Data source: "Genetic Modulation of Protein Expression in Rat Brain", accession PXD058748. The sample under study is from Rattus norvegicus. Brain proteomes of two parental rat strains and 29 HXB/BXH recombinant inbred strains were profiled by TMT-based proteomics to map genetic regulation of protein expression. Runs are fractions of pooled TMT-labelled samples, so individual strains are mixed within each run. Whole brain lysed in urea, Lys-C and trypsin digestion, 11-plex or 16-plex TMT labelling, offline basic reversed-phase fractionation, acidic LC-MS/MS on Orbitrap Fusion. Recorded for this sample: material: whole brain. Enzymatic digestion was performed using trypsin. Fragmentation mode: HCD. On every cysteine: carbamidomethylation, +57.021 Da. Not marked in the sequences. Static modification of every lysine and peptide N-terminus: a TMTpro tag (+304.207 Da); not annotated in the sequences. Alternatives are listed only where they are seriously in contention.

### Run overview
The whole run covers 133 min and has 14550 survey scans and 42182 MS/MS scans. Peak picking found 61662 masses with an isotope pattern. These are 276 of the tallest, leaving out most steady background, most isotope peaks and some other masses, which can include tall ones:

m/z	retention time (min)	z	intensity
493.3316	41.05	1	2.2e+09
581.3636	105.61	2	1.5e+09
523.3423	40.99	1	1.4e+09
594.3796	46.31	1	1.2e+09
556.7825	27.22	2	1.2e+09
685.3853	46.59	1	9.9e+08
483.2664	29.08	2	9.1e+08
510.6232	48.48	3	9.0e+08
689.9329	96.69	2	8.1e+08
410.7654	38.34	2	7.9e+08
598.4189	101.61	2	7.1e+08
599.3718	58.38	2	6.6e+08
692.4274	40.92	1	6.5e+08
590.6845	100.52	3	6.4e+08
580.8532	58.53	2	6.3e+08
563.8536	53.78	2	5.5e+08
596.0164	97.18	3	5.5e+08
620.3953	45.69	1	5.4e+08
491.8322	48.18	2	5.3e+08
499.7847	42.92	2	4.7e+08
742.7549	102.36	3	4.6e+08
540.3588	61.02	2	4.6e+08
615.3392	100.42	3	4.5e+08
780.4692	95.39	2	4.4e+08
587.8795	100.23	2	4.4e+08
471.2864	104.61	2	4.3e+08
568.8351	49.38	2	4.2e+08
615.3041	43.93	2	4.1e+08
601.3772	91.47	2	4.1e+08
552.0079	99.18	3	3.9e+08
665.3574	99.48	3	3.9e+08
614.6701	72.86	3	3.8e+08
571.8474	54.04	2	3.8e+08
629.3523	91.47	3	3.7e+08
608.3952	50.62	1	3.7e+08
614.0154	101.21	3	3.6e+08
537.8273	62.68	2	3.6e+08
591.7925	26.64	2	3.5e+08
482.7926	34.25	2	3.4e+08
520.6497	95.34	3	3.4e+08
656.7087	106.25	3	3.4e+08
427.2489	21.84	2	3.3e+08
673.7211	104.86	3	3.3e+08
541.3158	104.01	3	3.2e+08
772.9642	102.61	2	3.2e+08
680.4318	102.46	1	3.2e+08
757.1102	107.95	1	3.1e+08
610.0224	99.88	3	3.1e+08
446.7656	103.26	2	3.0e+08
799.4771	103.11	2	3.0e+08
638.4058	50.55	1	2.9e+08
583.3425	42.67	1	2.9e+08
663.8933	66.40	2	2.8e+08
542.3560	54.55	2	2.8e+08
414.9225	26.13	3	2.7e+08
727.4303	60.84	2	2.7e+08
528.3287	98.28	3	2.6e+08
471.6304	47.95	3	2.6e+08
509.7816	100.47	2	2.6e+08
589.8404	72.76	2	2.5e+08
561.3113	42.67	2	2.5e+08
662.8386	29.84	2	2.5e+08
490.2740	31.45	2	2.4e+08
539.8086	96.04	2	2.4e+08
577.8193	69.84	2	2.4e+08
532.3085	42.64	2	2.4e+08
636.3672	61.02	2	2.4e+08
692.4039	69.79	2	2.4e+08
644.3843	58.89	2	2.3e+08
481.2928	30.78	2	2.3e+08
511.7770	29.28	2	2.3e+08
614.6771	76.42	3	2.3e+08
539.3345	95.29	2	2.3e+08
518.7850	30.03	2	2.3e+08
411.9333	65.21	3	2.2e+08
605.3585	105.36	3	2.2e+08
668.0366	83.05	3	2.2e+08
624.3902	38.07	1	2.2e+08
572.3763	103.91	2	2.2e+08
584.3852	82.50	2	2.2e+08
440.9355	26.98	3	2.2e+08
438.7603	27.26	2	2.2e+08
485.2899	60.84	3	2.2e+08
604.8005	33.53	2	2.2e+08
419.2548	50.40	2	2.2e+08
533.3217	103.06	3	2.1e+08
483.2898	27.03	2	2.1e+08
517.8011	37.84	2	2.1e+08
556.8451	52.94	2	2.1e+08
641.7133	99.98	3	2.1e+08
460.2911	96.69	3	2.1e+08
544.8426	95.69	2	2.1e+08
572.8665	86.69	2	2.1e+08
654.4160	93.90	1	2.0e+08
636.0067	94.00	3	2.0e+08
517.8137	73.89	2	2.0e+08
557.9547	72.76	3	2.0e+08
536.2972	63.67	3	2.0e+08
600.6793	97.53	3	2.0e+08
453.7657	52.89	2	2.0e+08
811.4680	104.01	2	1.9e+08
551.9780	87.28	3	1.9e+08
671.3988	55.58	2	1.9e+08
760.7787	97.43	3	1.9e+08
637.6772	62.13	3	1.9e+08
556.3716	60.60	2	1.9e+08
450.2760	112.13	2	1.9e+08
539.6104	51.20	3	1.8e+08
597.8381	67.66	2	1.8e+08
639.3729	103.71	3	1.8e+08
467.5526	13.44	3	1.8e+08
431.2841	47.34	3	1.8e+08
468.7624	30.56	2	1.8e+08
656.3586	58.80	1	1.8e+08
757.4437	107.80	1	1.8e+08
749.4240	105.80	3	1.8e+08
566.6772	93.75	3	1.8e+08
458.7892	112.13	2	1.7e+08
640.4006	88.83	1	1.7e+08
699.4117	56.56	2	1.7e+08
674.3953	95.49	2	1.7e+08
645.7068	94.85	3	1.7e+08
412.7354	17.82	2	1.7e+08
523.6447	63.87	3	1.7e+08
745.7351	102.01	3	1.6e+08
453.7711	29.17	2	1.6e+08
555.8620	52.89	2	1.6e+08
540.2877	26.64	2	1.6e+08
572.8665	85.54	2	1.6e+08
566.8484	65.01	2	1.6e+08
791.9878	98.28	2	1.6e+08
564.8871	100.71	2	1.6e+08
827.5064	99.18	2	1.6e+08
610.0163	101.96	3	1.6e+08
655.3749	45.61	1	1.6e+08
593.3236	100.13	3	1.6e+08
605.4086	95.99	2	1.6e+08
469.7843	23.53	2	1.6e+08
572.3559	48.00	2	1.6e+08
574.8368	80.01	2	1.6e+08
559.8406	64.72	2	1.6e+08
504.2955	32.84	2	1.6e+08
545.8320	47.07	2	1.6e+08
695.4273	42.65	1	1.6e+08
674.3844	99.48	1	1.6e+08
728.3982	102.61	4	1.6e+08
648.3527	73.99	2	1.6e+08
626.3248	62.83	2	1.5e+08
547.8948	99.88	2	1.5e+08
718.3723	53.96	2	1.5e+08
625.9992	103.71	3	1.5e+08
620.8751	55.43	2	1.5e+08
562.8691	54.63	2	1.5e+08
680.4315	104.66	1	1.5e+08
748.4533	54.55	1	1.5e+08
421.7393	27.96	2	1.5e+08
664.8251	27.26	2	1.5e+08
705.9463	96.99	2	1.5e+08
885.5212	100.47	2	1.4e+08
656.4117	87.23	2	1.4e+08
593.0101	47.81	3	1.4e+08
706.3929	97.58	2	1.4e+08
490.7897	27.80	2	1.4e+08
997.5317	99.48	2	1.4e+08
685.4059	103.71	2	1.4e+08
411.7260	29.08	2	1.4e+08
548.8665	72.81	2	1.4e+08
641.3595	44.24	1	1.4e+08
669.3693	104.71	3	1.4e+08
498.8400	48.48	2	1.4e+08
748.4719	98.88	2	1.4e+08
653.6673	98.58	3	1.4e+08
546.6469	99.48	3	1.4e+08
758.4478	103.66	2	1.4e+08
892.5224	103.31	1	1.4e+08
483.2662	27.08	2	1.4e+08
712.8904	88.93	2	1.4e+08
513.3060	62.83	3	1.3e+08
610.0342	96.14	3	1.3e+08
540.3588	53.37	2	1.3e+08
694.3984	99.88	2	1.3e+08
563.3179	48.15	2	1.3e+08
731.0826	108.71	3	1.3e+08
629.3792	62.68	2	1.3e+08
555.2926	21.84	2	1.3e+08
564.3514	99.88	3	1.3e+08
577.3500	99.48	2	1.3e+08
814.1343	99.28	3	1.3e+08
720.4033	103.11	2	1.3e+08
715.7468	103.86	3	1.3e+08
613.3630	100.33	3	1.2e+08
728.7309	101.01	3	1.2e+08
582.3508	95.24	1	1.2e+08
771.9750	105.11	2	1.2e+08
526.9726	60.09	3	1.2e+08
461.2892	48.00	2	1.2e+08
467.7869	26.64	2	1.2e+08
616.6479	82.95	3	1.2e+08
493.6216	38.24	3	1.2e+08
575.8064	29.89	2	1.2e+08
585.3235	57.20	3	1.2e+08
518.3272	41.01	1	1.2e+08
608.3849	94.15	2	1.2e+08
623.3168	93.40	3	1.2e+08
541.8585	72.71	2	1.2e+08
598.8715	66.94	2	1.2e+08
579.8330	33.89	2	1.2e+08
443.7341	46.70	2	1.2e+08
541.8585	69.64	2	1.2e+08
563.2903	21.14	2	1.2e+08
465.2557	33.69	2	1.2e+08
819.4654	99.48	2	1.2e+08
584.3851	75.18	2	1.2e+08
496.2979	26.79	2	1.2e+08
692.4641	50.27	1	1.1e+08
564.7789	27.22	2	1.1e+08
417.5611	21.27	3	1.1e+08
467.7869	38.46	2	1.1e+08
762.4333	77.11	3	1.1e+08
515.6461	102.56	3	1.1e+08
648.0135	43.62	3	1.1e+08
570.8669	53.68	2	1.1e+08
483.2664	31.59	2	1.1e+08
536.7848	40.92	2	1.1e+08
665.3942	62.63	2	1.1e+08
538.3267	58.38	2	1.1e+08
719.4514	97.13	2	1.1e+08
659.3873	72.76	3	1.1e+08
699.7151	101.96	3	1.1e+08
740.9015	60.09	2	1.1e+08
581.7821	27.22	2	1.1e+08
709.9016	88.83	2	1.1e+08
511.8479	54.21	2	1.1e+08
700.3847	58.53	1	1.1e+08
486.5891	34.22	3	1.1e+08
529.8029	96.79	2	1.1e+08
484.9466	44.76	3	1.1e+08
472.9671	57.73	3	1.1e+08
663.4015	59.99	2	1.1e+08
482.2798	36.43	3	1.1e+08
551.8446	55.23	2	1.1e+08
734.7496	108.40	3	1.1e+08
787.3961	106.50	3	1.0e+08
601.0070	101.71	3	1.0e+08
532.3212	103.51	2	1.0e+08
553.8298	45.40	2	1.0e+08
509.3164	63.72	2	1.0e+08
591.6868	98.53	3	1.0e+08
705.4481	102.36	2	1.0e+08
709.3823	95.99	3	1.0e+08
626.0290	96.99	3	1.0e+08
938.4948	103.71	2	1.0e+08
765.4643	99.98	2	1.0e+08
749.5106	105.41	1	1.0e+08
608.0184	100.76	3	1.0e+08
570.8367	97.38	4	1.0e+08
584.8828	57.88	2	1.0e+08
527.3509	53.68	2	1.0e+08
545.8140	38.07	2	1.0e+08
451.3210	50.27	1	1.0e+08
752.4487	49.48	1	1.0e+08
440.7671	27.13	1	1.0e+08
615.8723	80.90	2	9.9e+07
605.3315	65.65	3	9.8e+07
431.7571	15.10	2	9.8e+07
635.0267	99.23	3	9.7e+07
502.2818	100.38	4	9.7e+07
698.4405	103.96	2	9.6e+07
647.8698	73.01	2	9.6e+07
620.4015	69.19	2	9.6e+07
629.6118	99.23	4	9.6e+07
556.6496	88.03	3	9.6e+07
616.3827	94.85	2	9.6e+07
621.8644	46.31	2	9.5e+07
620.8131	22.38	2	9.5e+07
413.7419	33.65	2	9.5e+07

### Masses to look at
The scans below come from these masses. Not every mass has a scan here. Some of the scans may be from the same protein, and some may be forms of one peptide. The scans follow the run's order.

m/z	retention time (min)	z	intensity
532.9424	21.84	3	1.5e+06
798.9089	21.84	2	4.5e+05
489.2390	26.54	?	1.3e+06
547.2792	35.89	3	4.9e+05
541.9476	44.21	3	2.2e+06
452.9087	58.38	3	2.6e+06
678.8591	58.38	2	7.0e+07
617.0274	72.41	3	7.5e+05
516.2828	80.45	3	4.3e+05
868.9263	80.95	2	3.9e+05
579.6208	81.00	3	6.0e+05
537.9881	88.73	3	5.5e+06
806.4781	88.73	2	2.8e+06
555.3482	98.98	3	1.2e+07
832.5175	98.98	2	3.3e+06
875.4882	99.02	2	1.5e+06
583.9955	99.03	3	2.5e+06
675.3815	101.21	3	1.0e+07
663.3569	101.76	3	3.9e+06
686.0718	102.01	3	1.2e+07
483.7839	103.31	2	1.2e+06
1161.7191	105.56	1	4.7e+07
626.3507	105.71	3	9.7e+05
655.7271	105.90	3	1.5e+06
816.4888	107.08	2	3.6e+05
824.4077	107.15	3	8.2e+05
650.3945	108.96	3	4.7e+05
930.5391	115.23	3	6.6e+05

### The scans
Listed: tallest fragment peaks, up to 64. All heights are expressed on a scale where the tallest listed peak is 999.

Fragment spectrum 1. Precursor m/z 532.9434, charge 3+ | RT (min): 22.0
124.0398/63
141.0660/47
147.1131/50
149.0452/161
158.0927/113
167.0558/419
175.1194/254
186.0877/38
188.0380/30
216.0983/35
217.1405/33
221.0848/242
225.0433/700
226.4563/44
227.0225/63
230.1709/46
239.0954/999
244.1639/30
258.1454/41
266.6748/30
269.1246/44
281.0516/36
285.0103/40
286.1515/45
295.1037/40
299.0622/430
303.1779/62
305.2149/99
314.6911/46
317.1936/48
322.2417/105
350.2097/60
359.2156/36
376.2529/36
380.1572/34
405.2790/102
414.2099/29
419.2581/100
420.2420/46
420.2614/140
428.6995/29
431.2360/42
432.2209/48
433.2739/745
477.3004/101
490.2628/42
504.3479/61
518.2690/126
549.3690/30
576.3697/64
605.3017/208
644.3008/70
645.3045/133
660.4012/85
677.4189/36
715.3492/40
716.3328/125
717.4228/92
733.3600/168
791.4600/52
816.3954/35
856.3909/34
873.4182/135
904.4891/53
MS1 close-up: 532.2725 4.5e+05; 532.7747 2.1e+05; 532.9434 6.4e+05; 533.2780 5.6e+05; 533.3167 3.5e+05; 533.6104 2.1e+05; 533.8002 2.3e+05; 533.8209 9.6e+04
Fragment annotation: 175.1194: y1 +R | 303.1779: y2 +Q | 431.2360: y3 +Q | 518.2690: y4 +S | 605.3017: y5 +S | 733.3600: y6 +Q | 433.2739: b1 +Q | 660.4012: b3 +VQ | 717.4228: b4 +G | 158.0927: y1-NH3 | 286.1515: y2-NH3 | 414.2099: y3-NH3 | 715.3492: y6-H2O | 716.3328: y6-NH3 | 816.3954: y7-CH4SO | 873.4182: y8-CH4SO | 405.2790: a1 | 504.3479: a2 | 305.2149: whole tag
Top hit: QVQGM[+15.9949]QSSQQR
Conf.: very high
Source protein: V-type proton ATPase subunit G (Atp6v1g2, F7EMR7)

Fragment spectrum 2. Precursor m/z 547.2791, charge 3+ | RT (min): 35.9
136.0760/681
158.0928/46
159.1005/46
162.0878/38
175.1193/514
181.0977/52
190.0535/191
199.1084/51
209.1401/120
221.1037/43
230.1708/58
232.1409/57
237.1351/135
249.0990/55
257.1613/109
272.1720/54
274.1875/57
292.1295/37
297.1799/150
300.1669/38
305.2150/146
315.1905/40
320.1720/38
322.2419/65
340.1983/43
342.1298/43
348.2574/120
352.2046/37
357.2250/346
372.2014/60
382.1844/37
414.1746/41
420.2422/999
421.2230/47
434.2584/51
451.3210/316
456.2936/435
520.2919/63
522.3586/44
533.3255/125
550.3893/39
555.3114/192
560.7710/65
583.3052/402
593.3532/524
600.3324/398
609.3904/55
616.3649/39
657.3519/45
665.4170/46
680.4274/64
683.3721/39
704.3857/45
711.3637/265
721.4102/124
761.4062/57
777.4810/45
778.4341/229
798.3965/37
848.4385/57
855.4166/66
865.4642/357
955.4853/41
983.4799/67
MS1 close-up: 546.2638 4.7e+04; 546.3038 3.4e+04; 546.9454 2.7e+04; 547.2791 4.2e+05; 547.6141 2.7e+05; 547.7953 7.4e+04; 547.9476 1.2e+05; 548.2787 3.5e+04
Fragment annotation: 175.1193: y1 +R | 274.1875: y2 +V | 421.2230: y3 +M[+15.9949] | 520.2919: y4 +V | 657.3519: y5 +H | 420.2422: b1 +D | 583.3052: b2 +Y | 711.3637: b3 +Q | 798.3965: b4 +S | 855.4166: b5 +G | 983.4799: b6 +Q | 560.7710: b7++ +H | 158.0928: y1-NH3 | 257.1613: y2-NH3 | 357.2250: y3-CH4SO | 456.2936: y4-CH4SO | 593.3532: y5-CH4SO | 721.4102: y6-CH4SO | 778.4341: y7-CH4SO | 865.4642: y8-CH4SO | 555.3114: a2 | 683.3721: a3 | 955.4853: a6 | 209.1401: internal HV-CO | 237.1351: internal HV | 292.1295: internal YQ | 136.0760: immonium Y | 305.2150: whole tag
Top hit: DYQSGQHVM[+15.9949]VR
Conf.: very high
Source protein: Vesicle-fusing ATPase (Nsf, Q9QUL6)

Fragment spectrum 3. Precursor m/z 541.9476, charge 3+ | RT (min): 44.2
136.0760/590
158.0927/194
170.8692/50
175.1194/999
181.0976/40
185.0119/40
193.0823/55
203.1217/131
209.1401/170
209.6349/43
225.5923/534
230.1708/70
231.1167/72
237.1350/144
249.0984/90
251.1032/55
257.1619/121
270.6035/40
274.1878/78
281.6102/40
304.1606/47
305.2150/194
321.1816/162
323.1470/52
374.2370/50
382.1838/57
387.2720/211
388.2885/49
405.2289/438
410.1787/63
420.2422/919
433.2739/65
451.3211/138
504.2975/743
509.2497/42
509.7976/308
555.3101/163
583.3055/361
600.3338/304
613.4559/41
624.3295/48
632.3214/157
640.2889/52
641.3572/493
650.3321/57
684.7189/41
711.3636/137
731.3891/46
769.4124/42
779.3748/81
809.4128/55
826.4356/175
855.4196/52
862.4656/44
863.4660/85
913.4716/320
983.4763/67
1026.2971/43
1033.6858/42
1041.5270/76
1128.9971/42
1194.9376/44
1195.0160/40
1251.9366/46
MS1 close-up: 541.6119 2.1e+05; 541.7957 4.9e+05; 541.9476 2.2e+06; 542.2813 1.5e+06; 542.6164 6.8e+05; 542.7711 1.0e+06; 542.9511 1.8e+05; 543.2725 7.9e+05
Compared with scan 2, the neutral mass is about 15.99 Da lighter. The peaks in common include that scan's b1, b2, b3, b5, b6, y1 and y2. Shifted by that mass: that scan's y3 to 405.2289, y4 to 504.2975, y5 to 641.3572.
Fragment annotation: 175.1194: y1 +R | 274.1878: y2 +V | 405.2289: y3 +M | 504.2975: y4 +V | 641.3572: y5 +H | 321.1816: y5++ | 769.4124: y6 +Q | 826.4356: y7 +G | 913.4716: y8 +S | 1041.5270: y9 +Q | 420.2422: b1 +D | 583.3055: b2 +Y | 711.3636: b3 +Q | 855.4196: b5 +SG | 983.4763: b6 +Q | 158.0927: y1-NH3 | 257.1619: y2-NH3 | 624.3295: y5-NH3 | 809.4128: y7-NH3 | 555.3101: a2 | 203.1217: internal VM-CO | 209.1401: internal HV-CO | 231.1167: internal VM | 237.1350: internal HV | 323.1470: internal GQH | 410.1787: internal SGQH | 136.0760: immonium Y | 305.2150: whole tag
Top hit: DYQSGQHVMVR
Conf.: very high
Source protein: Vesicle-fusing ATPase (Nsf, Q9QUL6)

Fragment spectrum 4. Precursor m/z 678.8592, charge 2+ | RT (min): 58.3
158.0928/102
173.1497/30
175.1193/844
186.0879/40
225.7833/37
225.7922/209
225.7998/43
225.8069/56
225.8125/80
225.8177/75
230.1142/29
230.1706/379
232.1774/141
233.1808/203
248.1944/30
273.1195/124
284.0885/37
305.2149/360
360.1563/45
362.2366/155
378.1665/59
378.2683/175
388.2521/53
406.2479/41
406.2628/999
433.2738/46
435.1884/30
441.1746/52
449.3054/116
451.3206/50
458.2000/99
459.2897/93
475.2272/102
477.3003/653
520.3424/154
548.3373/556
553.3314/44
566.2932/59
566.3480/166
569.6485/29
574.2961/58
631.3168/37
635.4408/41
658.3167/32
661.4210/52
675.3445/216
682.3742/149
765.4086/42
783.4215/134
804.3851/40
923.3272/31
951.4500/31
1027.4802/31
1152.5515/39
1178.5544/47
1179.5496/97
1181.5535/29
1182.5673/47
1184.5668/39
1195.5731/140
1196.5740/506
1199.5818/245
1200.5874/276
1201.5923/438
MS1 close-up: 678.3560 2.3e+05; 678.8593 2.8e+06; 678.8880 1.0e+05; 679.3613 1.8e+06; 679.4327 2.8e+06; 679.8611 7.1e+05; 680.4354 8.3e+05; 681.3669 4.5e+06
Fragment annotation: 175.1193: y1 +R | 475.2272: y4 +GQD | 574.2961: y5 +V | 675.3445: y6 +T | 804.3851: y7 +E | 951.4500: y8 +F | 406.2628: b1 +T | 553.3314: b2 +F | 682.3742: b3 +E | 783.4215: b4 +T | 158.0928: y1-NH3 | 273.1195: y2-NH3 | 458.2000: y4-NH3 | 658.3167: y6-NH3 | 765.4086: b4-H2O | 378.2683: a1 | 360.1563: internal FET-H2O | 378.1665: internal FET | 305.2149: whole tag
Top hit: TFETVGQDR
Conf.: very high
Source protein: Medium-chain acyl-CoA ligase ACSF2, mitochondrial (Acsf2, Q499N5)

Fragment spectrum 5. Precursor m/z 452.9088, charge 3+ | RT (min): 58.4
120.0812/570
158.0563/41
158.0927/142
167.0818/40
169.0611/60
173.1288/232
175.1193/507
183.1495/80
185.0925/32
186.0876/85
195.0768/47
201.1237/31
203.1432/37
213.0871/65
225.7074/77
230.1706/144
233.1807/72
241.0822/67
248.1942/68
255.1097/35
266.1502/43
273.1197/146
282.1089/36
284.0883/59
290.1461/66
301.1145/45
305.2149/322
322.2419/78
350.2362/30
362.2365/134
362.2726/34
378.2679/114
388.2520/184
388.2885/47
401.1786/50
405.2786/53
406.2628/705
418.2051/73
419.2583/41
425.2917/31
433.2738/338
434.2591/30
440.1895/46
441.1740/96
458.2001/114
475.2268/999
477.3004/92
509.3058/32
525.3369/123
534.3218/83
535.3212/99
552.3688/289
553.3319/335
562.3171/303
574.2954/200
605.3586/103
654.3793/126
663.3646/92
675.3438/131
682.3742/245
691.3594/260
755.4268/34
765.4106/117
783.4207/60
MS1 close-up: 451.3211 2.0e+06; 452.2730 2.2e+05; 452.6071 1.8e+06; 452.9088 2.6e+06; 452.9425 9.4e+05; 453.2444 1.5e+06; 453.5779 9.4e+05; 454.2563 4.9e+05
The same neutral mass as scan 4, in a different charge state and at about the same time. Shared peaks include that scan's b1, b2, b3, b4, y1, y4, y5 and y6.
Fragment annotation: 175.1193: y1 +R | 290.1461: y2 +D | 418.2051: y3 +Q | 475.2268: y4 +G | 574.2954: y5 +V | 675.3438: y6 +T | 406.2628: b1 +T | 553.3319: b2 +F | 682.3742: b3 +E | 783.4207: b4 +T | 158.0927: y1-NH3 | 273.1197: y2-NH3 | 401.1786: y3-NH3 | 458.2001: y4-NH3 | 535.3212: b2-H2O | 765.4106: b4-H2O | 378.2679: a1 | 525.3369: a2 | 654.3793: a3 | 755.4268: a4 | 173.1288: internal TV-CO | 186.0876: internal GQ | 201.1237: internal TV | 301.1145: internal GQD | 120.0812: immonium F | 305.2149: whole tag
Top hit: TFETVGQDR
Conf.: very high
Source protein: Medium-chain acyl-CoA ligase ACSF2, mitochondrial (Acsf2, Q499N5)

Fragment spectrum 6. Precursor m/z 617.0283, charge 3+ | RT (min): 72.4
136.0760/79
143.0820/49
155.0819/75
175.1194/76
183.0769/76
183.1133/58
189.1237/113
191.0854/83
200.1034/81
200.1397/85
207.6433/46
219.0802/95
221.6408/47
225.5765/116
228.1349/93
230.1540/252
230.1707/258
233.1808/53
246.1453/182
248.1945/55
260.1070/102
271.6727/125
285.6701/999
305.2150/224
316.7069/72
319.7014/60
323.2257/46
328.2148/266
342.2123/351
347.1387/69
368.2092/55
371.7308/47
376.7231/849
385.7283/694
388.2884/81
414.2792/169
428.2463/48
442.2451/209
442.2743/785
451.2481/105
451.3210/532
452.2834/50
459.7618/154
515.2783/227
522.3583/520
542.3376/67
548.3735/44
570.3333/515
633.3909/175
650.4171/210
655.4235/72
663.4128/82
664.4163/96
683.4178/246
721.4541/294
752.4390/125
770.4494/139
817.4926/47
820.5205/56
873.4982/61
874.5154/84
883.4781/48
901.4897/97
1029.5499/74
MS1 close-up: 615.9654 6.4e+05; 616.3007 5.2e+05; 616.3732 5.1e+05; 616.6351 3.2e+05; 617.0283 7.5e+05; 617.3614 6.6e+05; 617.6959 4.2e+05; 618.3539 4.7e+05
Fragment annotation: 451.3210: y1 +K | 522.3583: y2 +A | 650.4171: y3 +Q | 721.4541: y4 +A | 820.5205: y5 +V | 442.2743: b1 +H | 221.6408: b1++ | 570.3333: b2 +Q | 285.6701: b2++ | 683.4178: b3 +I | 342.2123: b3++ | 770.4494: b4 +S | 385.7283: b4++ | 901.4897: b5 +M | 451.2481: b5++ | 1029.5499: b6 +Q | 515.2783: b6++ | 633.3909: y3-NH3 | 752.4390: b4-H2O | 376.7231: b4-H2O++ | 883.4781: b5-H2O | 442.2451: b5-H2O++ | 414.2792: a1 | 542.3376: a2 | 655.4235: a3 | 873.4982: a5 | 191.0854: internal SM-CO | 200.1034: internal AQ | 200.1397: internal QV-CO | 219.0802: internal SM | 228.1349: internal QV | 260.1070: internal MQ | 347.1387: internal SMQ | 305.2150: whole tag
Top hit: HQISMQVAQAK
Conf.: very high
Source protein: 1-acyl-sn-glycerol-3-phosphate acyltransferase delta (Agpat4, Q924S1)

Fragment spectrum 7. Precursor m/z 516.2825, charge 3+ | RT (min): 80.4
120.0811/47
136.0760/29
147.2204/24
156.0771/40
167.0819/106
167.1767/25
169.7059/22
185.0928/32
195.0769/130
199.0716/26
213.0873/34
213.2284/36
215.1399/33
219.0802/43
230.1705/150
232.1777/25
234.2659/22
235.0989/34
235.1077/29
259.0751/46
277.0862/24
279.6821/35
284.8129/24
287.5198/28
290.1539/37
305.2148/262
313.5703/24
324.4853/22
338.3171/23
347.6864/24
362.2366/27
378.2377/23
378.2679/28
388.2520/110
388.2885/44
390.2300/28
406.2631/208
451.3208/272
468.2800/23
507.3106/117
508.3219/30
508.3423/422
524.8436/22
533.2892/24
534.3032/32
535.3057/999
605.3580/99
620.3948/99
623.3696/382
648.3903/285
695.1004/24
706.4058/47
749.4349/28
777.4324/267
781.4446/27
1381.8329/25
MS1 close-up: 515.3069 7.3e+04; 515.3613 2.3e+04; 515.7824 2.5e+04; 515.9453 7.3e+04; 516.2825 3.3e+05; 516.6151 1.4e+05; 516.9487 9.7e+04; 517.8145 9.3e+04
Fragment annotation: 451.3208: y1 +K | 508.3423: y2 +G | 623.3696: y3 +D | 406.2631: b1 +T | 535.3057: b2 +E | 648.3903: b3 +I | 777.4324: b4 +E | 605.3580: y3-H2O | 706.4058: y4-CH4SO | 378.2679: a1 | 507.3106: a2 | 620.3948: a3 | 749.4349: a4 | 259.0751: internal EM[+15.9949]-H2O | 277.0862: internal EM[+15.9949] | 305.2148: whole tag
Top hit: TEIEM[+15.9949]DGK
Conf.: very high
Source protein: Sodium/calcium exchanger 1 (Slc8a1, Q01728)

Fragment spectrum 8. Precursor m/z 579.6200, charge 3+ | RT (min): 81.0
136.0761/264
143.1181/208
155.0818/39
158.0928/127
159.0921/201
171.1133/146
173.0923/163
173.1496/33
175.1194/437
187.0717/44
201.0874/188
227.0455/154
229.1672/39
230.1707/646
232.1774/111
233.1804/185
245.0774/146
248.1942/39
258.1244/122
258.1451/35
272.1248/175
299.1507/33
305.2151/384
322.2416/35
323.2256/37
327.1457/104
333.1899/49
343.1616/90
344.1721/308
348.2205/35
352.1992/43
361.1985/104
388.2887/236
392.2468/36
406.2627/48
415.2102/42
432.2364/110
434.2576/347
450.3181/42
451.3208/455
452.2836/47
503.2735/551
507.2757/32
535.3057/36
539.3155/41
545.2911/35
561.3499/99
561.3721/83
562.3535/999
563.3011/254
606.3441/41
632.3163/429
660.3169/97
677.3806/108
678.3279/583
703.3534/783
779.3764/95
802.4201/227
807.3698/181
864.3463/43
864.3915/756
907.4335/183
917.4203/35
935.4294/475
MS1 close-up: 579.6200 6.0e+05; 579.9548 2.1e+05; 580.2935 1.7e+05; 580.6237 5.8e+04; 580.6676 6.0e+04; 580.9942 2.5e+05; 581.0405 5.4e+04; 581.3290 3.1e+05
Fragment annotation: 175.1194: y1 +R | 361.1985: y2 +W | 432.2364: y3 +A | 503.2735: y4 +A | 632.3163: y5 +E | 703.3534: y6 +A | 802.4201: y7 +V | 434.2576: b1 +E | 563.3011: b2 +E | 678.3279: b3 +D | 807.3698: b4 +E | 864.3915: b5 +G | 935.4294: b6 +A | 158.0928: y1-NH3 | 344.1721: y2-NH3 | 415.2102: y3-NH3 | 545.2911: b2-H2O | 660.3169: b3-H2O | 917.4203: b6-H2O | 406.2627: a1 | 535.3057: a2 | 779.3764: a4 | 907.4335: a6 | 143.1181: internal AV-CO | 171.1133: internal AV | 173.0923: internal AE-CO | 187.0717: internal EG | 201.0874: internal AE | 245.0774: internal ED | 258.1244: internal AW | 272.1248: internal AEA | 343.1616: internal AEAA | 159.0921: immonium W | 305.2151: whole tag
Top hit: EEDEGAVAEAAWR
Conf.: very high
Source protein: Calcium uptake protein 3, mitochondrial (Micu3, A0A8I6A2H6)

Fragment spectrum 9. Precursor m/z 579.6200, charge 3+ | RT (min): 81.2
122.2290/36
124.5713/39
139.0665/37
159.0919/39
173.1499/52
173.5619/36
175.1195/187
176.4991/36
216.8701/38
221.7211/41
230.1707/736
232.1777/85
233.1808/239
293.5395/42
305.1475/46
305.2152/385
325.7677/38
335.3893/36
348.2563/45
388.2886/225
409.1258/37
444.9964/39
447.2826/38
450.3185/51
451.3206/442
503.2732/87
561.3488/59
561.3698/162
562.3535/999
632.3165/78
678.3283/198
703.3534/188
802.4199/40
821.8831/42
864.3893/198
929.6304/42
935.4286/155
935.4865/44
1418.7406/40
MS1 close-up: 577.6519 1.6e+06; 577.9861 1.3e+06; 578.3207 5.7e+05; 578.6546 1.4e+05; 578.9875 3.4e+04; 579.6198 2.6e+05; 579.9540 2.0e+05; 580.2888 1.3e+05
The same precursor as scan 8 and at about the same time. The peaks in common include scan 8's b3, b5, b6, y1, y4, y5, y6 and y7.
Fragment annotation: 175.1195: y1 +R | 503.2732: y4 +AAW | 632.3165: y5 +E | 703.3534: y6 +A | 802.4199: y7 +V | 678.3283: b3 +EED | 864.3893: b5 +EG | 935.4286: b6 +A | 159.0919: immonium W | 305.2152: whole tag
Top hit: EEDEGAVAEAAWR
Conf.: very high
Source protein: Calcium uptake protein 3, mitochondrial (Micu3, A0A8I6A2H6)

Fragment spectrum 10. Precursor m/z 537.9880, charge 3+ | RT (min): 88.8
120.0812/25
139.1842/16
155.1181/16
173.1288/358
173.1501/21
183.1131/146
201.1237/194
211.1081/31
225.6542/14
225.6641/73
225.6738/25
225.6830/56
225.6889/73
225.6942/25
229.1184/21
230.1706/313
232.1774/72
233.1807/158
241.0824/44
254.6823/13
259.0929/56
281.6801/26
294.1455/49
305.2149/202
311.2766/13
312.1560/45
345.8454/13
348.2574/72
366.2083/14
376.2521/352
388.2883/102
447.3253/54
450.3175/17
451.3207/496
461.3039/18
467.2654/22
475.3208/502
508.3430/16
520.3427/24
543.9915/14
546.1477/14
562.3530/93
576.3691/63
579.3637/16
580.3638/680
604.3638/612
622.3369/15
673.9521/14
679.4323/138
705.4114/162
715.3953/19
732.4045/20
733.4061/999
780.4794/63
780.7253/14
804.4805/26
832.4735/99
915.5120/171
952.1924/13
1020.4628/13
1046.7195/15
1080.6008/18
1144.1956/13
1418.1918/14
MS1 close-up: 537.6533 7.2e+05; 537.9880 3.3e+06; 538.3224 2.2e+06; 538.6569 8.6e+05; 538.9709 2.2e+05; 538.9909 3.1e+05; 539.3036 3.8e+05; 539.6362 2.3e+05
Fragment annotation: 451.3207: y1 +K | 580.3638: y2 +E | 679.4323: y3 +V | 780.4794: y4 +T | 376.2521: b1 +A | 475.3208: b2 +V | 604.3638: b3 +E | 733.4061: b4 +E | 832.4735: b5 +V | 562.3530: y2-H2O | 281.6801: y2-H2O++ | 715.3953: b4-H2O | 915.5120: b6-H2O | 348.2574: a1 | 447.3253: a2 | 576.3691: a3 | 705.4114: a4 | 804.4805: a5 | 173.1288: internal VT-CO | 183.1131: internal VT-H2O | 201.1237: internal VT | 211.1081: internal VE-H2O | 229.1184: internal VE | 241.0824: internal EE-H2O | 259.0929: internal EE | 305.2149: whole tag
Top hit: AVEEVTVEK
Conf.: very high
Source protein: Tight junction protein ZO-1 (Tjp1, A0A0G2K2P5)

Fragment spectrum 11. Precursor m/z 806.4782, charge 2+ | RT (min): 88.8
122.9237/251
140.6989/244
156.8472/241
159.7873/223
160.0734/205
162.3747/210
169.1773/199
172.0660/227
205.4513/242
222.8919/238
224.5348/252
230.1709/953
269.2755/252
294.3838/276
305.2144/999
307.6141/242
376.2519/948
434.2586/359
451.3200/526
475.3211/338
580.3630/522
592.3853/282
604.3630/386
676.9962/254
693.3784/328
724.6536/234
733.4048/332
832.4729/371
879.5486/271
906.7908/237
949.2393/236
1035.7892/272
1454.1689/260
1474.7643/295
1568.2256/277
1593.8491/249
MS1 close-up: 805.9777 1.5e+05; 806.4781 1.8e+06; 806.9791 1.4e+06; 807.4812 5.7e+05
The same neutral mass as scan 10, at another charge and at about the same time. Shared peaks include scan 10's b1, b2, b3, b4, b5, y1 and y2.
Fragment annotation: 451.3200: y1 +K | 580.3630: y2 +E | 879.5486: y5 +VTV | 376.2519: b1 +A | 475.3211: b2 +V | 604.3630: b3 +E | 733.4048: b4 +E | 832.4729: b5 +V | 305.2144: whole tag
Top hit: AVEEVTVEK
Conf.: very high
Source protein: Tight junction protein ZO-1 (Tjp1, A0A0G2K2P5)

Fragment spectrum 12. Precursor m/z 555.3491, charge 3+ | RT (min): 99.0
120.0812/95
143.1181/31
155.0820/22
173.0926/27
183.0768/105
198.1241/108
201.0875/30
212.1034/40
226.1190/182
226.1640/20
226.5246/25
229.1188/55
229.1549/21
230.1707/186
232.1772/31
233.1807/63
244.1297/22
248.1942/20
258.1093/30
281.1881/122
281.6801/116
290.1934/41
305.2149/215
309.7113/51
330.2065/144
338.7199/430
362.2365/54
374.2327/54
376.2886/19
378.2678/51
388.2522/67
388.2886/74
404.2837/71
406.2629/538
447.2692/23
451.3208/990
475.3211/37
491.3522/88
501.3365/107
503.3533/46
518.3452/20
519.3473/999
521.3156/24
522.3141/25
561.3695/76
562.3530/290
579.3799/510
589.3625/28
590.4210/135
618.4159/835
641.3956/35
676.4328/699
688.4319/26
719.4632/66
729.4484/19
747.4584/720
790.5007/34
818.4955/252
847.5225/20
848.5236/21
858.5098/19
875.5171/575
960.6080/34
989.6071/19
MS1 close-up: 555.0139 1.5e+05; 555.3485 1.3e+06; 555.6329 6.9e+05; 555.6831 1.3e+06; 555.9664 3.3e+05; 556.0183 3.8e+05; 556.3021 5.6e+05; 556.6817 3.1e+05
Fragment annotation: 451.3208: y1 +K | 226.1640: y1++ | 579.3799: y2 +Q | 290.1934: y2++ | 676.4328: y3 +P | 338.7199: y3++ | 406.2629: b1 +T | 519.3473: b2 +L | 618.4159: b3 +V | 747.4584: b4 +E | 818.4955: b5 +A | 875.5171: b6 +G | 561.3695: y2-H2O | 562.3530: y2-NH3 | 281.6801: y2-NH3++ | 330.2065: y3-NH3++ | 501.3365: b2-H2O | 729.4484: b4-H2O | 378.2678: a1 | 491.3522: a2 | 590.4210: a3 | 719.4632: a4 | 790.5007: a5 | 847.5225: a6 | 173.0926: internal EA-CO | 183.0768: internal EA-H2O | 198.1241: internal PQ-CO | 201.0875: internal EA | 226.1190: internal PQ | 229.1188: internal VE | 258.1093: internal EAG | 305.2149: whole tag | 848.5236: a6 M+1
Top hit: TLVEAGLPQK
Conf.: very high
Source protein: Heterogeneous nuclear ribonucleoprotein Q (Hnrnpr, Q566E4)

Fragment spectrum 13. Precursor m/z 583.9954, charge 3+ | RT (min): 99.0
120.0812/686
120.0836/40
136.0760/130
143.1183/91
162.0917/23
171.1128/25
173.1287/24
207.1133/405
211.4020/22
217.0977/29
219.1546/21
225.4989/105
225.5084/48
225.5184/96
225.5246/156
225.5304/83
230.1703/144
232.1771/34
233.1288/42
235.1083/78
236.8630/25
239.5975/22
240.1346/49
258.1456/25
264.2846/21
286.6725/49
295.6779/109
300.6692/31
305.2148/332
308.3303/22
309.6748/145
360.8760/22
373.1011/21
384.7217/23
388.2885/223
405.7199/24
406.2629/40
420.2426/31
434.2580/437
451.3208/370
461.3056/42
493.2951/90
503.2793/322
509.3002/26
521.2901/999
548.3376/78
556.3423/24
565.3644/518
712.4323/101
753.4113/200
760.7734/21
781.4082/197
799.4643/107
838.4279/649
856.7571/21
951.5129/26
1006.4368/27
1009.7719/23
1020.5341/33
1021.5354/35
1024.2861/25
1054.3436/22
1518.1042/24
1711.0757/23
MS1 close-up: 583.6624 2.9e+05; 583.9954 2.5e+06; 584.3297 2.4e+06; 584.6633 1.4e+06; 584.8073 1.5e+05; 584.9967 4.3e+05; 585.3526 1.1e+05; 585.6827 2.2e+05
Fragment annotation: 451.3208: y1 +K | 565.3644: y2 +N | 712.4323: y3 +F | 799.4643: y4 +S | 434.2580: b1 +E | 521.2901: b2 +S | 781.4082: b4 +PY | 838.4279: b5 +G | 951.5129: b6 +L | 548.3376: y2-NH3 | 503.2793: b2-H2O | 1020.5341: b7-H2O | 406.2629: a1 | 493.2951: a2 | 753.4113: a4 | 143.1183: internal GL-CO | 171.1128: internal GL | 207.1133: internal SF-CO | 217.0977: internal SF-H2O | 235.1083: internal SF | 240.1346: internal GLS-H2O | 258.1456: internal GLS | 120.0812: immonium F | 136.0760: immonium Y | 305.2148: whole tag | 1021.5354: b7-H2O M+1
Top hit: ESPYGLSFNK
Conf.: very high
Source protein: Tight junction protein ZO-1 (Tjp1, A0A0G2K2P5)

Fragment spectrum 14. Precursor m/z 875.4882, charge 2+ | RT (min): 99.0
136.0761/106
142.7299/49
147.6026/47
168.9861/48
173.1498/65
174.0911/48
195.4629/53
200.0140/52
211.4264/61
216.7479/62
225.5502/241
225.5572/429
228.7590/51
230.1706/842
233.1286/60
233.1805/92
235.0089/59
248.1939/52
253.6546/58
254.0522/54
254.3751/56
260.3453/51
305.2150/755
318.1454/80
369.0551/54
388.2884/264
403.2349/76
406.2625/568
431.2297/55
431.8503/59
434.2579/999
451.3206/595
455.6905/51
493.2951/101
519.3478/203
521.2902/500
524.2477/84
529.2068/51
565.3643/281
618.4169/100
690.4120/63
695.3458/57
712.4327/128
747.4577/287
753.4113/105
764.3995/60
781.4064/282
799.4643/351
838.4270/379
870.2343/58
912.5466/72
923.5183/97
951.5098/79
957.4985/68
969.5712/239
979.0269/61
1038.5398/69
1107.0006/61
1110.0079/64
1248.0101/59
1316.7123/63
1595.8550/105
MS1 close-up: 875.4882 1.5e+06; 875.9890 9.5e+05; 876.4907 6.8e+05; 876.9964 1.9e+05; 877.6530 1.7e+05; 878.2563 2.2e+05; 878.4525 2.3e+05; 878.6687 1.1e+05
Same neutral mass as scan 13, at another charge and at about the same time. Recurring here: scan 13's b2, b4, b5, b6, y1, y2, y3 and y4.
Fragment annotation: 451.3206: y1 +K | 565.3643: y2 +N | 712.4327: y3 +F | 799.4643: y4 +S | 912.5466: y5 +L | 969.5712: y6 +G | 1316.7123: y9 +SPY | 434.2579: b1 +E | 521.2902: b2 +S | 781.4064: b4 +PY | 838.4270: b5 +G | 951.5098: b6 +L | 1038.5398: b7 +S | 406.2625: a1 | 493.2951: a2 | 753.4113: a4 | 923.5183: a6 | 318.1454: internal PYG | 431.2297: internal PYGL | 136.0761: immonium Y | 305.2150: whole tag
Top hit: ESPYGLSFNK
Conf.: very high
Source protein: Tight junction protein ZO-1 (Tjp1, A0A0G2K2P5)

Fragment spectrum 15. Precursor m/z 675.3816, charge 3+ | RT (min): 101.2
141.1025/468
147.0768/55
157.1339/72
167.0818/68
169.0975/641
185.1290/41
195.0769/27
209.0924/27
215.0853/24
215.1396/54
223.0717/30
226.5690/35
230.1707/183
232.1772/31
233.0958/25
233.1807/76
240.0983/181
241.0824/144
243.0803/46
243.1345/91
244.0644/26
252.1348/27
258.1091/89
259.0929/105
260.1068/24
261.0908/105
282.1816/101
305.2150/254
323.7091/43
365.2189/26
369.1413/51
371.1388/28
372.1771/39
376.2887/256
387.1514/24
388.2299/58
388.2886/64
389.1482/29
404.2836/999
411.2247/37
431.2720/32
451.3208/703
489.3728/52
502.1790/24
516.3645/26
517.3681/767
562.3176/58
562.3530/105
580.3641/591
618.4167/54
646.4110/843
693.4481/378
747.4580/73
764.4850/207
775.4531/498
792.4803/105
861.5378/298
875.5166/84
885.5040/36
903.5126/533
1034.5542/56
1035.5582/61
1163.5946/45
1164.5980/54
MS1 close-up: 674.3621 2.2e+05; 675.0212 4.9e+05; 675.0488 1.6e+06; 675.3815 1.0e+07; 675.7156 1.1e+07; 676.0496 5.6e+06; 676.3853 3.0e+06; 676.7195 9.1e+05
Fragment annotation: 451.3208: y1 +K | 580.3641: y2 +E | 693.4481: y3 +L | 764.4850: y4 +A | 861.5378: y5 +P | 431.2720: y5++ | 404.2836: b1 +V | 517.3681: b2 +I | 646.4110: b3 +E | 775.4531: b4 +E | 903.5126: b5 +Q | 1034.5542: b6 +M | 1163.5946: b7 +E | 562.3530: y2-H2O | 747.4580: y4-NH3 | 885.5040: b5-H2O | 376.2887: a1 | 489.3728: a2 | 618.4167: a3 | 875.5166: a5 | 141.1025: internal PA-CO | 157.1339: internal AL-CO | 169.0975: internal PA | 185.1290: internal AL | 215.1396: internal IE-CO | 233.0958: internal ME-CO | 240.0983: internal EQ-H2O | 241.0824: internal EE-H2O | 243.0803: internal ME-H2O | 243.1345: internal IE | 258.1091: internal EQ | 259.0929: internal EE | 260.1068: internal QM | 261.0908: internal ME | 282.1816: internal PAL | 369.1413: internal EEQ-H2O | 371.1388: internal EQM-H2O | 372.1771: internal IEE | 387.1514: internal EEQ | 389.1482: internal EQM | 411.2247: internal EPAL | 305.2150: whole tag | 1035.5582: b6 M+1 | 1164.5980: b7 M+1
Top hit: VIEEQMEPALEK
Conf.: very high
Source protein: Leucine-rich PPR motif-containing protein, mitochondrial (Lrpprc, Q5SGE0)

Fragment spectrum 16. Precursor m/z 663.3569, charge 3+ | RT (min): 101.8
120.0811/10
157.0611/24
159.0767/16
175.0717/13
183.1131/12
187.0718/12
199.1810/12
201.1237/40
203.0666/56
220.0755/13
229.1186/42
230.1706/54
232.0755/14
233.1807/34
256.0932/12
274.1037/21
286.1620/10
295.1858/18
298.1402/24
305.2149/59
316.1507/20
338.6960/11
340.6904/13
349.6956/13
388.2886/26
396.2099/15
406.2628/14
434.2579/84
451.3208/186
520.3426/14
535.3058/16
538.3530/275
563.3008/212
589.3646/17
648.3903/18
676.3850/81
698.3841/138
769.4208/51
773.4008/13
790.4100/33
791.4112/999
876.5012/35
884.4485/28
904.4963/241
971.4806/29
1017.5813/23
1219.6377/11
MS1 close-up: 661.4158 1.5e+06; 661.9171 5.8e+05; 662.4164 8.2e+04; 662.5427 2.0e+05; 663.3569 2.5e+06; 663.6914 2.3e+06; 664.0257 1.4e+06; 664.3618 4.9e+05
Fragment annotation: 451.3208: y1 +K | 538.3530: y2 +S | 698.3841: y3 +C | 349.6956: y3++ | 769.4208: y4 +A | 884.4485: y5 +D | 971.4806: y6 +S | 434.2579: b1 +E | 563.3008: b2 +E | 676.3850: b3 +I | 791.4112: b4 +D | 904.4963: b5 +I | 1017.5813: b6 +L | 1219.6377: b8 +SD | 520.3426: y2-H2O | 340.6904: y3-H2O++ | 773.4008: b4-H2O | 406.2628: a1 | 535.3058: a2 | 648.3903: a3 | 876.5012: a5 | 159.0767: internal DA-CO | 175.0717: internal SD-CO | 183.1131: internal LS-H2O | 187.0718: internal DA | 201.1237: internal LS | 203.0666: internal SD | 229.1186: internal ID | 232.0755: internal AC | 256.0932: internal SDA-H2O | 274.1037: internal SDA | 298.1402: internal LSD-H2O | 316.1507: internal LSD | 305.2149: whole tag
Top hit: EEIDILSDACSK
Conf.: very high
Source protein: Mitochondrial proton/calcium exchanger protein (Letm1, Q5XIN6)

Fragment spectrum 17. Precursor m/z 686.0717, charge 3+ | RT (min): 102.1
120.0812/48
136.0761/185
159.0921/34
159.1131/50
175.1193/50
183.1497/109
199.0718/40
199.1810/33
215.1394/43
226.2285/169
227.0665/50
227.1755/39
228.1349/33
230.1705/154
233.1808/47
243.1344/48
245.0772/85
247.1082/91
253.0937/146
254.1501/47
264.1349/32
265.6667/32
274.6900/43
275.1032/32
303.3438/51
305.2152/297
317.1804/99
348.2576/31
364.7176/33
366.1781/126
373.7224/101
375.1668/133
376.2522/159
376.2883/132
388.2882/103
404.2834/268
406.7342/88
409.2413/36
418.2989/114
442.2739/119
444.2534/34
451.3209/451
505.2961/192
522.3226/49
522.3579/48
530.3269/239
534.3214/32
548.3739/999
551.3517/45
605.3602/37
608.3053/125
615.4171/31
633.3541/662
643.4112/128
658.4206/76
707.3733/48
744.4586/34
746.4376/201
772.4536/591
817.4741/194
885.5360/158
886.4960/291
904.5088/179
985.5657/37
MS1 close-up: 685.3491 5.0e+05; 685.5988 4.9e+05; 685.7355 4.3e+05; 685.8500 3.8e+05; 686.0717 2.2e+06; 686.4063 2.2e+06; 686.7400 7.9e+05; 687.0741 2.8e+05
Fragment annotation: 451.3209: y1 +K | 548.3739: y2 +P | 274.6900: y2++ | 376.2522: b1 +A | 505.2961: b2 +E | 633.3541: b3 +Q | 746.4376: b4 +L | 817.4741: b5 +A | 904.5088: b6 +S | 886.4960: b6-H2O | 985.5657: b7-H2O | 348.2576: a1 | 605.3602: a3 | 215.1394: internal TL | 228.1349: internal VQ | 136.0761: immonium Y | 305.2152: whole tag
Top hit: AEQLASVQYTLPK
Conf.: very high
Source protein: Tight junction protein ZO-1 (Tjp1, A0A0G2K2P5)

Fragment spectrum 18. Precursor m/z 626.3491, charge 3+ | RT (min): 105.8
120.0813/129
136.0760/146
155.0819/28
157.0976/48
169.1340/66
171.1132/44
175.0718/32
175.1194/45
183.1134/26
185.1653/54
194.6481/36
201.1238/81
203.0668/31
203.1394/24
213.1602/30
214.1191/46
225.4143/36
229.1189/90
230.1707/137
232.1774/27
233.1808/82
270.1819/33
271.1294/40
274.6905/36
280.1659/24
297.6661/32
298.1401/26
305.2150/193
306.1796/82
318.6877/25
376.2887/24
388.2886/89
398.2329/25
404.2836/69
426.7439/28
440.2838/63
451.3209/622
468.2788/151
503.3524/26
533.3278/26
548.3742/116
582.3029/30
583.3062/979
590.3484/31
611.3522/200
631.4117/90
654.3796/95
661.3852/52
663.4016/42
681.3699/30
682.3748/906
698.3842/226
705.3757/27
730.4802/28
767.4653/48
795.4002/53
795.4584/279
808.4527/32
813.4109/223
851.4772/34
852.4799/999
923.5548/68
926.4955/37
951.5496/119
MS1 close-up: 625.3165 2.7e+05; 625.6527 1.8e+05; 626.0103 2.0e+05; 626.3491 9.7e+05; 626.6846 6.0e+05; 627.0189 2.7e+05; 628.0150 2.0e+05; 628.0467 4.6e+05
Fragment annotation: 451.3209: y1 +K | 611.3522: y2 +C | 306.1796: y2++ | 698.3842: y3 +S | 813.4109: y4 +D | 926.4955: y5 +I | 468.2788: b1 +Y | 583.3062: b2 +D | 682.3748: b3 +V | 795.4584: b4 +L | 852.4799: b5 +G | 951.5496: b6 +V | 297.6661: y2-NH3++ | 795.4002: y4-H2O | 440.2838: a1 | 654.3796: a3 | 767.4653: a4 | 923.5548: a6 | 157.0976: internal GV | 171.1132: internal LG | 175.0718: internal DS-CO | 185.1653: internal VL-CO | 201.1238: internal ID-CO | 203.0668: internal DS | 213.1602: internal VL | 229.1189: internal ID | 270.1819: internal VLG | 136.0760: immonium Y | 305.2150: whole tag
Top hit: YDVLGVIDSCK
Conf.: very high
Source protein: Membrane-associated guanylate kinase, WW and PDZ domain-containing protein 1 (Magi1, Q4L1J4)

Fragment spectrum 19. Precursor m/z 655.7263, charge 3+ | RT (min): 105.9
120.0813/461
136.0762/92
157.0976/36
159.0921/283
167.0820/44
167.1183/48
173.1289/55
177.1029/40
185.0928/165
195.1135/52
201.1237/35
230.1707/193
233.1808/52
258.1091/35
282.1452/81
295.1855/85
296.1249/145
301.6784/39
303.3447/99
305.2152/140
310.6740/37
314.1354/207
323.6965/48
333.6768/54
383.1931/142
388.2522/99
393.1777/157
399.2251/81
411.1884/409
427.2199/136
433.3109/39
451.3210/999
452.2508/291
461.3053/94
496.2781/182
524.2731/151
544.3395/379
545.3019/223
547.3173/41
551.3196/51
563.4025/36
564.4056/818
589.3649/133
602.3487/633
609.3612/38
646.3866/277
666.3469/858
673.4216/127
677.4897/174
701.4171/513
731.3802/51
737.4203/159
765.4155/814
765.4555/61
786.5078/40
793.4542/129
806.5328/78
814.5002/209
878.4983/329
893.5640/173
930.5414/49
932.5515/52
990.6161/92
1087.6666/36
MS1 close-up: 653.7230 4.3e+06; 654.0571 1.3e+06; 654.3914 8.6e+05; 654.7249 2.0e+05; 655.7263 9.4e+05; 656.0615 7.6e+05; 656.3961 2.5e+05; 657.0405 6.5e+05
Fragment annotation: 451.3210: y1 +K | 564.4056: y2 +L | 677.4897: y3 +I | 806.5328: y4 +E | 893.5640: y5 +S | 990.6161: y6 +P | 1087.6666: y7 +P | 544.3395: y7++ | 452.2508: b1 +M[+15.9949] | 551.3196: b2 +V | 666.3469: b3 +D | 765.4155: b4 +V | 878.4983: b5 +I | 433.3109: y1-H2O | 602.3487: b3-CH4SO | 701.4171: b4-CH4SO | 814.5002: b5-CH4SO | 737.4203: a4 | 157.0976: internal PS-CO | 167.0820: internal PS-H2O | 167.1183: internal PP-CO | 185.0928: internal PS | 195.1135: internal PP | 282.1452: internal PPS | 296.1249: internal PSE-H2O | 314.1354: internal PSE | 411.1884: internal PPSE | 427.2199: internal PSEI | 524.2731: internal PPSEI | 305.2152: whole tag
Top hit: M[+15.9949]VDVIPPSEILK
Conf.: very high
Source protein: Mitochondrial proton/calcium exchanger protein (Letm1, Q5XIN6)

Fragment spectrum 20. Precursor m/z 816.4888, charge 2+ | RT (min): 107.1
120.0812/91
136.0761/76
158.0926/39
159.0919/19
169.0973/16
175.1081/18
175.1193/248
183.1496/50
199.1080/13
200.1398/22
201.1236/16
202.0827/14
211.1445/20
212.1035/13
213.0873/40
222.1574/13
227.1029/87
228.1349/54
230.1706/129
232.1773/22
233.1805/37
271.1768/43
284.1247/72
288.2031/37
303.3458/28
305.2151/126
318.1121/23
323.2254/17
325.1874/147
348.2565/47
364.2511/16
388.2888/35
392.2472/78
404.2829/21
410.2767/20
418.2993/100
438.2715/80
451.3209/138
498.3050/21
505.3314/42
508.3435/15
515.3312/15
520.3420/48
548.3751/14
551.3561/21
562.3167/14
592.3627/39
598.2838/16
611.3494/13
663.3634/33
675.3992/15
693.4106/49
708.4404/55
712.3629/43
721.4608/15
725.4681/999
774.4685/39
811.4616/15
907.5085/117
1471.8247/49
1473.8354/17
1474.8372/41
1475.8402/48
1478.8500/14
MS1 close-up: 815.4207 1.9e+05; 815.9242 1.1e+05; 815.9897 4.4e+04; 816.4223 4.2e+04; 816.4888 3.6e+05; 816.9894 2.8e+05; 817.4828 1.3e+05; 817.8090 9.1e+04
Fragment annotation: 175.1193: y1 +R | 288.2031: y2 +L | 515.3312: y4 +NI | 725.4681: y6 +PI | 392.2472: b1 +S | 505.3314: b2 +L | 592.3627: b3 +S | 693.4106: b4 +T | 907.5085: b6 +VD | 158.0926: y1-NH3 | 271.1768: y2-NH3 | 498.3050: y4-NH3 | 708.4404: y6-NH3 | 675.3992: b4-H2O | 774.4685: b5-H2O | 364.2511: a1 | 183.1496: internal PI-CO | 200.1398: internal IN-CO | 201.1236: internal LS | 211.1445: internal PI | 213.0873: internal DP | 228.1349: internal IN | 325.1874: internal PIN | 438.2715: internal PINI | 551.3561: internal PINIL | 305.2151: whole tag
Top hit: SLSTVDPINILR
Conf.: very high
Source protein: Dimethyladenosine transferase 2, mitochondrial (Tfb2m, Q5U2T7)

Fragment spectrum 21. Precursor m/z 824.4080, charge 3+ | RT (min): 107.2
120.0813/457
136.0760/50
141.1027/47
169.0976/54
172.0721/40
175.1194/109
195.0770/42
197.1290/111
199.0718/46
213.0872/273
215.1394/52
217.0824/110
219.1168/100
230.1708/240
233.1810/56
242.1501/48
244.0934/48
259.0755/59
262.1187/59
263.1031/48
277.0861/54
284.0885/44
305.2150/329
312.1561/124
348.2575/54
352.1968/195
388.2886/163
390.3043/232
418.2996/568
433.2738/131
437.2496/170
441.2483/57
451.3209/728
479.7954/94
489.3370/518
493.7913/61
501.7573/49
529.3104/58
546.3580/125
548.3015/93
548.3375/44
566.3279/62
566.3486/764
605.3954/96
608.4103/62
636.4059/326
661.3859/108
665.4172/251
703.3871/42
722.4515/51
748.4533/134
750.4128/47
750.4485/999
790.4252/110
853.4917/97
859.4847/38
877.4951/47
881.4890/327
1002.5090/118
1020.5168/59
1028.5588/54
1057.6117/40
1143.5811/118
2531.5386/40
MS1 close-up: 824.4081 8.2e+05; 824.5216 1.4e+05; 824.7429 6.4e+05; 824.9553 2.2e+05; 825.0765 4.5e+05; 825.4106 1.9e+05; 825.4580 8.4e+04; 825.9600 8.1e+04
Fragment annotation: 451.3209: y1 +K | 566.3486: y2 +D | 665.4172: y3 +V | 418.2996: b1 +I | 489.3370: b2 +A | 636.4059: b3 +F | 750.4485: b4 +N | 881.4890: b5 +M | 1028.5588: b6 +F | 1143.5811: b7 +D | 548.3375: y2-H2O | 748.4533: y4-CH4SO | 877.4951: y5-CH4SO | 390.3043: a1 | 608.4103: a3 | 722.4515: a4 | 853.4917: a5 | 172.0721: internal GN | 199.0718: internal DT-H2O | 217.0824: internal DT | 244.0934: internal NE | 259.0755: internal EM[+15.9949]-H2O | 262.1187: internal FN | 263.1031: internal FD | 277.0861: internal EM[+15.9949] | 120.0813: immonium F | 305.2150: whole tag
Top hit: IAFNMFDTDGNEM[+15.9949]VDK
Conf.: very high
Source protein: Calcium uptake protein 3, mitochondrial (Micu3, A0A8I6A2H6)

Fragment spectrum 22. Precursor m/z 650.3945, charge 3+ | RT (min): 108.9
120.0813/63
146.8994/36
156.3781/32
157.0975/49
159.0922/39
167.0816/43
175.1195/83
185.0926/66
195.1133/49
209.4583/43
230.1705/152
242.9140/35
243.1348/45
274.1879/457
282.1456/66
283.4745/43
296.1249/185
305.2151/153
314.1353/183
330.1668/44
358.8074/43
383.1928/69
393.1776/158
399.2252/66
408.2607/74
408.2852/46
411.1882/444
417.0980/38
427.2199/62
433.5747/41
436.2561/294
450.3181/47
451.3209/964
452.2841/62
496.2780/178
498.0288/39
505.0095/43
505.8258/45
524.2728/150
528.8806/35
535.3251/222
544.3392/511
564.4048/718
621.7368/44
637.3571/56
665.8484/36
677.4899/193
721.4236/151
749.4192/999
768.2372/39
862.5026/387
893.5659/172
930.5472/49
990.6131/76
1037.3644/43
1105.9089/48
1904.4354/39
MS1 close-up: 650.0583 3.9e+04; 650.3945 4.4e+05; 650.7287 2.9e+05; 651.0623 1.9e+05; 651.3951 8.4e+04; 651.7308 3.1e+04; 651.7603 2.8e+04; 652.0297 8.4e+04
Compared with scan 19, the neutral mass is about 16.00 Da lighter. The peaks in common include that scan's y1, y2, y3, y5, y6 and y7++. Moved by the same mass: that scan's b1 to 436.2561, b2 to 535.3251, b4 to 749.4192, b5 to 862.5026.
Fragment annotation: 451.3209: y1 +K | 564.4048: y2 +L | 677.4899: y3 +I | 893.5659: y5 +SE | 990.6131: y6 +P | 544.3392: y7++ +P | 436.2561: b1 +M | 535.3251: b2 +V | 749.4192: b4 +DV | 862.5026: b5 +I | 408.2607: a1 | 721.4236: a4 | 157.0975: internal PS-CO | 167.0816: internal PS-H2O | 185.0926: internal PS | 195.1133: internal PP | 243.1348: internal EI | 282.1456: internal PPS | 296.1249: internal PSE-H2O | 314.1353: internal PSE | 330.1668: internal SEI | 411.1882: internal PPSE | 427.2199: internal PSEI | 524.2728: internal PPSEI | 637.3571: internal PPSEIL | 305.2151: whole tag
Top hit: MVDVIPPSEILK
Conf.: very high
Source protein: Mitochondrial proton/calcium exchanger protein (Letm1, Q5XIN6)

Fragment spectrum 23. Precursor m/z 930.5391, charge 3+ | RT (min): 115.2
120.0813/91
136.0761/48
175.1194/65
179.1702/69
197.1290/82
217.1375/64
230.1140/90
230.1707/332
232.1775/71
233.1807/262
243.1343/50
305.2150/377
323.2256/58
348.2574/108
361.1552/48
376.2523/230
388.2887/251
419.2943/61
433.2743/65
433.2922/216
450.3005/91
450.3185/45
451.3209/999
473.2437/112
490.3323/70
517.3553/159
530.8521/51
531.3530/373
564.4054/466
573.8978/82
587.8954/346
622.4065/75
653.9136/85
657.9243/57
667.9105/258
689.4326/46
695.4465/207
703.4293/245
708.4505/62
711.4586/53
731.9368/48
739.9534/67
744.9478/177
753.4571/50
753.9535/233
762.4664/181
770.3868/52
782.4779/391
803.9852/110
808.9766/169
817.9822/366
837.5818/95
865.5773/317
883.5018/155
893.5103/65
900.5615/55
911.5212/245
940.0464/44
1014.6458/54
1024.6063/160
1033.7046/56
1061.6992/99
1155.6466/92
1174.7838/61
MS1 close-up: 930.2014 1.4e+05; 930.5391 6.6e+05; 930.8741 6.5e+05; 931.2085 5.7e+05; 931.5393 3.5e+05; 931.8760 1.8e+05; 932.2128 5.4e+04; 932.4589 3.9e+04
Fragment annotation: 451.3209: y1 +K | 564.4054: y2 +I | 695.4465: y3 +M | 782.4779: y4 +S | 911.5212: y5 +E | 1024.6063: y6 +L | 1155.6466: y7 +M | 376.2523: b1 +A | 433.2743: b2 +G | 865.5773: b3 +K | 433.2922: b3++ | 1061.6992: b5 +PV | 531.3530: b5++ | 1174.7838: b6 +I | 587.8954: b6++ | 667.9105: b7++ +C | 703.4293: b8++ +A | 753.9535: b9++ +T | 817.9822: b10++ +Q | 883.5018: b11++ +M | 940.0464: b12++ +L | 893.5103: y5-H2O | 744.9478: b9-H2O++ | 808.9766: b10-H2O++ | 348.2574: a1 | 837.5818: a3 | 1033.7046: a5 | 197.1290: internal PV | 230.1140: internal TQ | 243.1343: internal LE | 361.1552: internal TQM | 490.3323: internal GK | 305.2150: whole tag
Top hit: AGKPVICATQMLESMIK
Conf.: very high
Source protein: Pyruvate kinase PKM (Pkm, P11980)

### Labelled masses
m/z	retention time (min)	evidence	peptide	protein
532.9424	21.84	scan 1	QVQGM[+15.9949]QSSQQR	Atp6v1g2
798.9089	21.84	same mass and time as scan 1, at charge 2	QVQGM[+15.9949]QSSQQR	Atp6v1g2
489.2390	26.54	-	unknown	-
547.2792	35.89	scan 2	DYQSGQHVM[+15.9949]VR	Nsf
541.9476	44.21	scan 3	DYQSGQHVMVR	Nsf
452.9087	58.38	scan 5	TFETVGQDR	Acsf2
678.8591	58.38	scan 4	TFETVGQDR	Acsf2
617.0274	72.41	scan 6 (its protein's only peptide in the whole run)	HQISMQVAQAK	Agpat4 (rests on one peptide)
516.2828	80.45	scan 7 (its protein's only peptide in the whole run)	TEIEM[+15.9949]DGK	Slc8a1 (rests on one peptide)
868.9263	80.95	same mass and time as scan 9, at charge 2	EEDEGAVAEAAWR	Micu3
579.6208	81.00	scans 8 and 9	EEDEGAVAEAAWR	Micu3
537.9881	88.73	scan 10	AVEEVTVEK	Tjp1
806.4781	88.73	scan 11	AVEEVTVEK	Tjp1
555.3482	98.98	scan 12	TLVEAGLPQK	Hnrnpr
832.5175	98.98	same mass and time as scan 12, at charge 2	TLVEAGLPQK	Hnrnpr
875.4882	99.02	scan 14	ESPYGLSFNK	Tjp1
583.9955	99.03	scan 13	ESPYGLSFNK	Tjp1
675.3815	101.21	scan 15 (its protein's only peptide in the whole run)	VIEEQMEPALEK	Lrpprc (rests on one peptide)
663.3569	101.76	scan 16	EEIDILSDACSK	Letm1
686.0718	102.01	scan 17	AEQLASVQYTLPK	Tjp1
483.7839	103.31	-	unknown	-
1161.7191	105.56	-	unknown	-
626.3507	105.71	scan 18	YDVLGVIDSCK	Magi1
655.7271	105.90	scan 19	M[+15.9949]VDVIPPSEILK	Letm1
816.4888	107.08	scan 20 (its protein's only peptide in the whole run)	SLSTVDPINILR	Tfb2m (rests on one peptide)
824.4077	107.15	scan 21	IAFNMFDTDGNEM[+15.9949]VDK	Micu3
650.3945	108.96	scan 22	MVDVIPPSEILK	Letm1
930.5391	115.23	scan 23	AGKPVICATQMLESMIK	Pkm

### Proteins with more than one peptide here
- Scans 8, 9 and 21: 2 peptides of Calcium uptake protein 3, mitochondrial (Micu3, A0A8I6A2H6). These scans cover residues 47-59 and 232-247 of its 523 residues.
- Scans 10, 11, 13, 14 and 17: 3 peptides of Tight junction protein ZO-1 (Tjp1, A0A0G2K2P5). These scans cover residues 366-374, 530-539 and 580-592 of its 1765 residues.
- Scans 16, 19 and 22: 2 peptides of Mitochondrial proton/calcium exchanger protein (Letm1, Q5XIN6). These scans cover residues 514-525 and 542-553 of its 739 residues.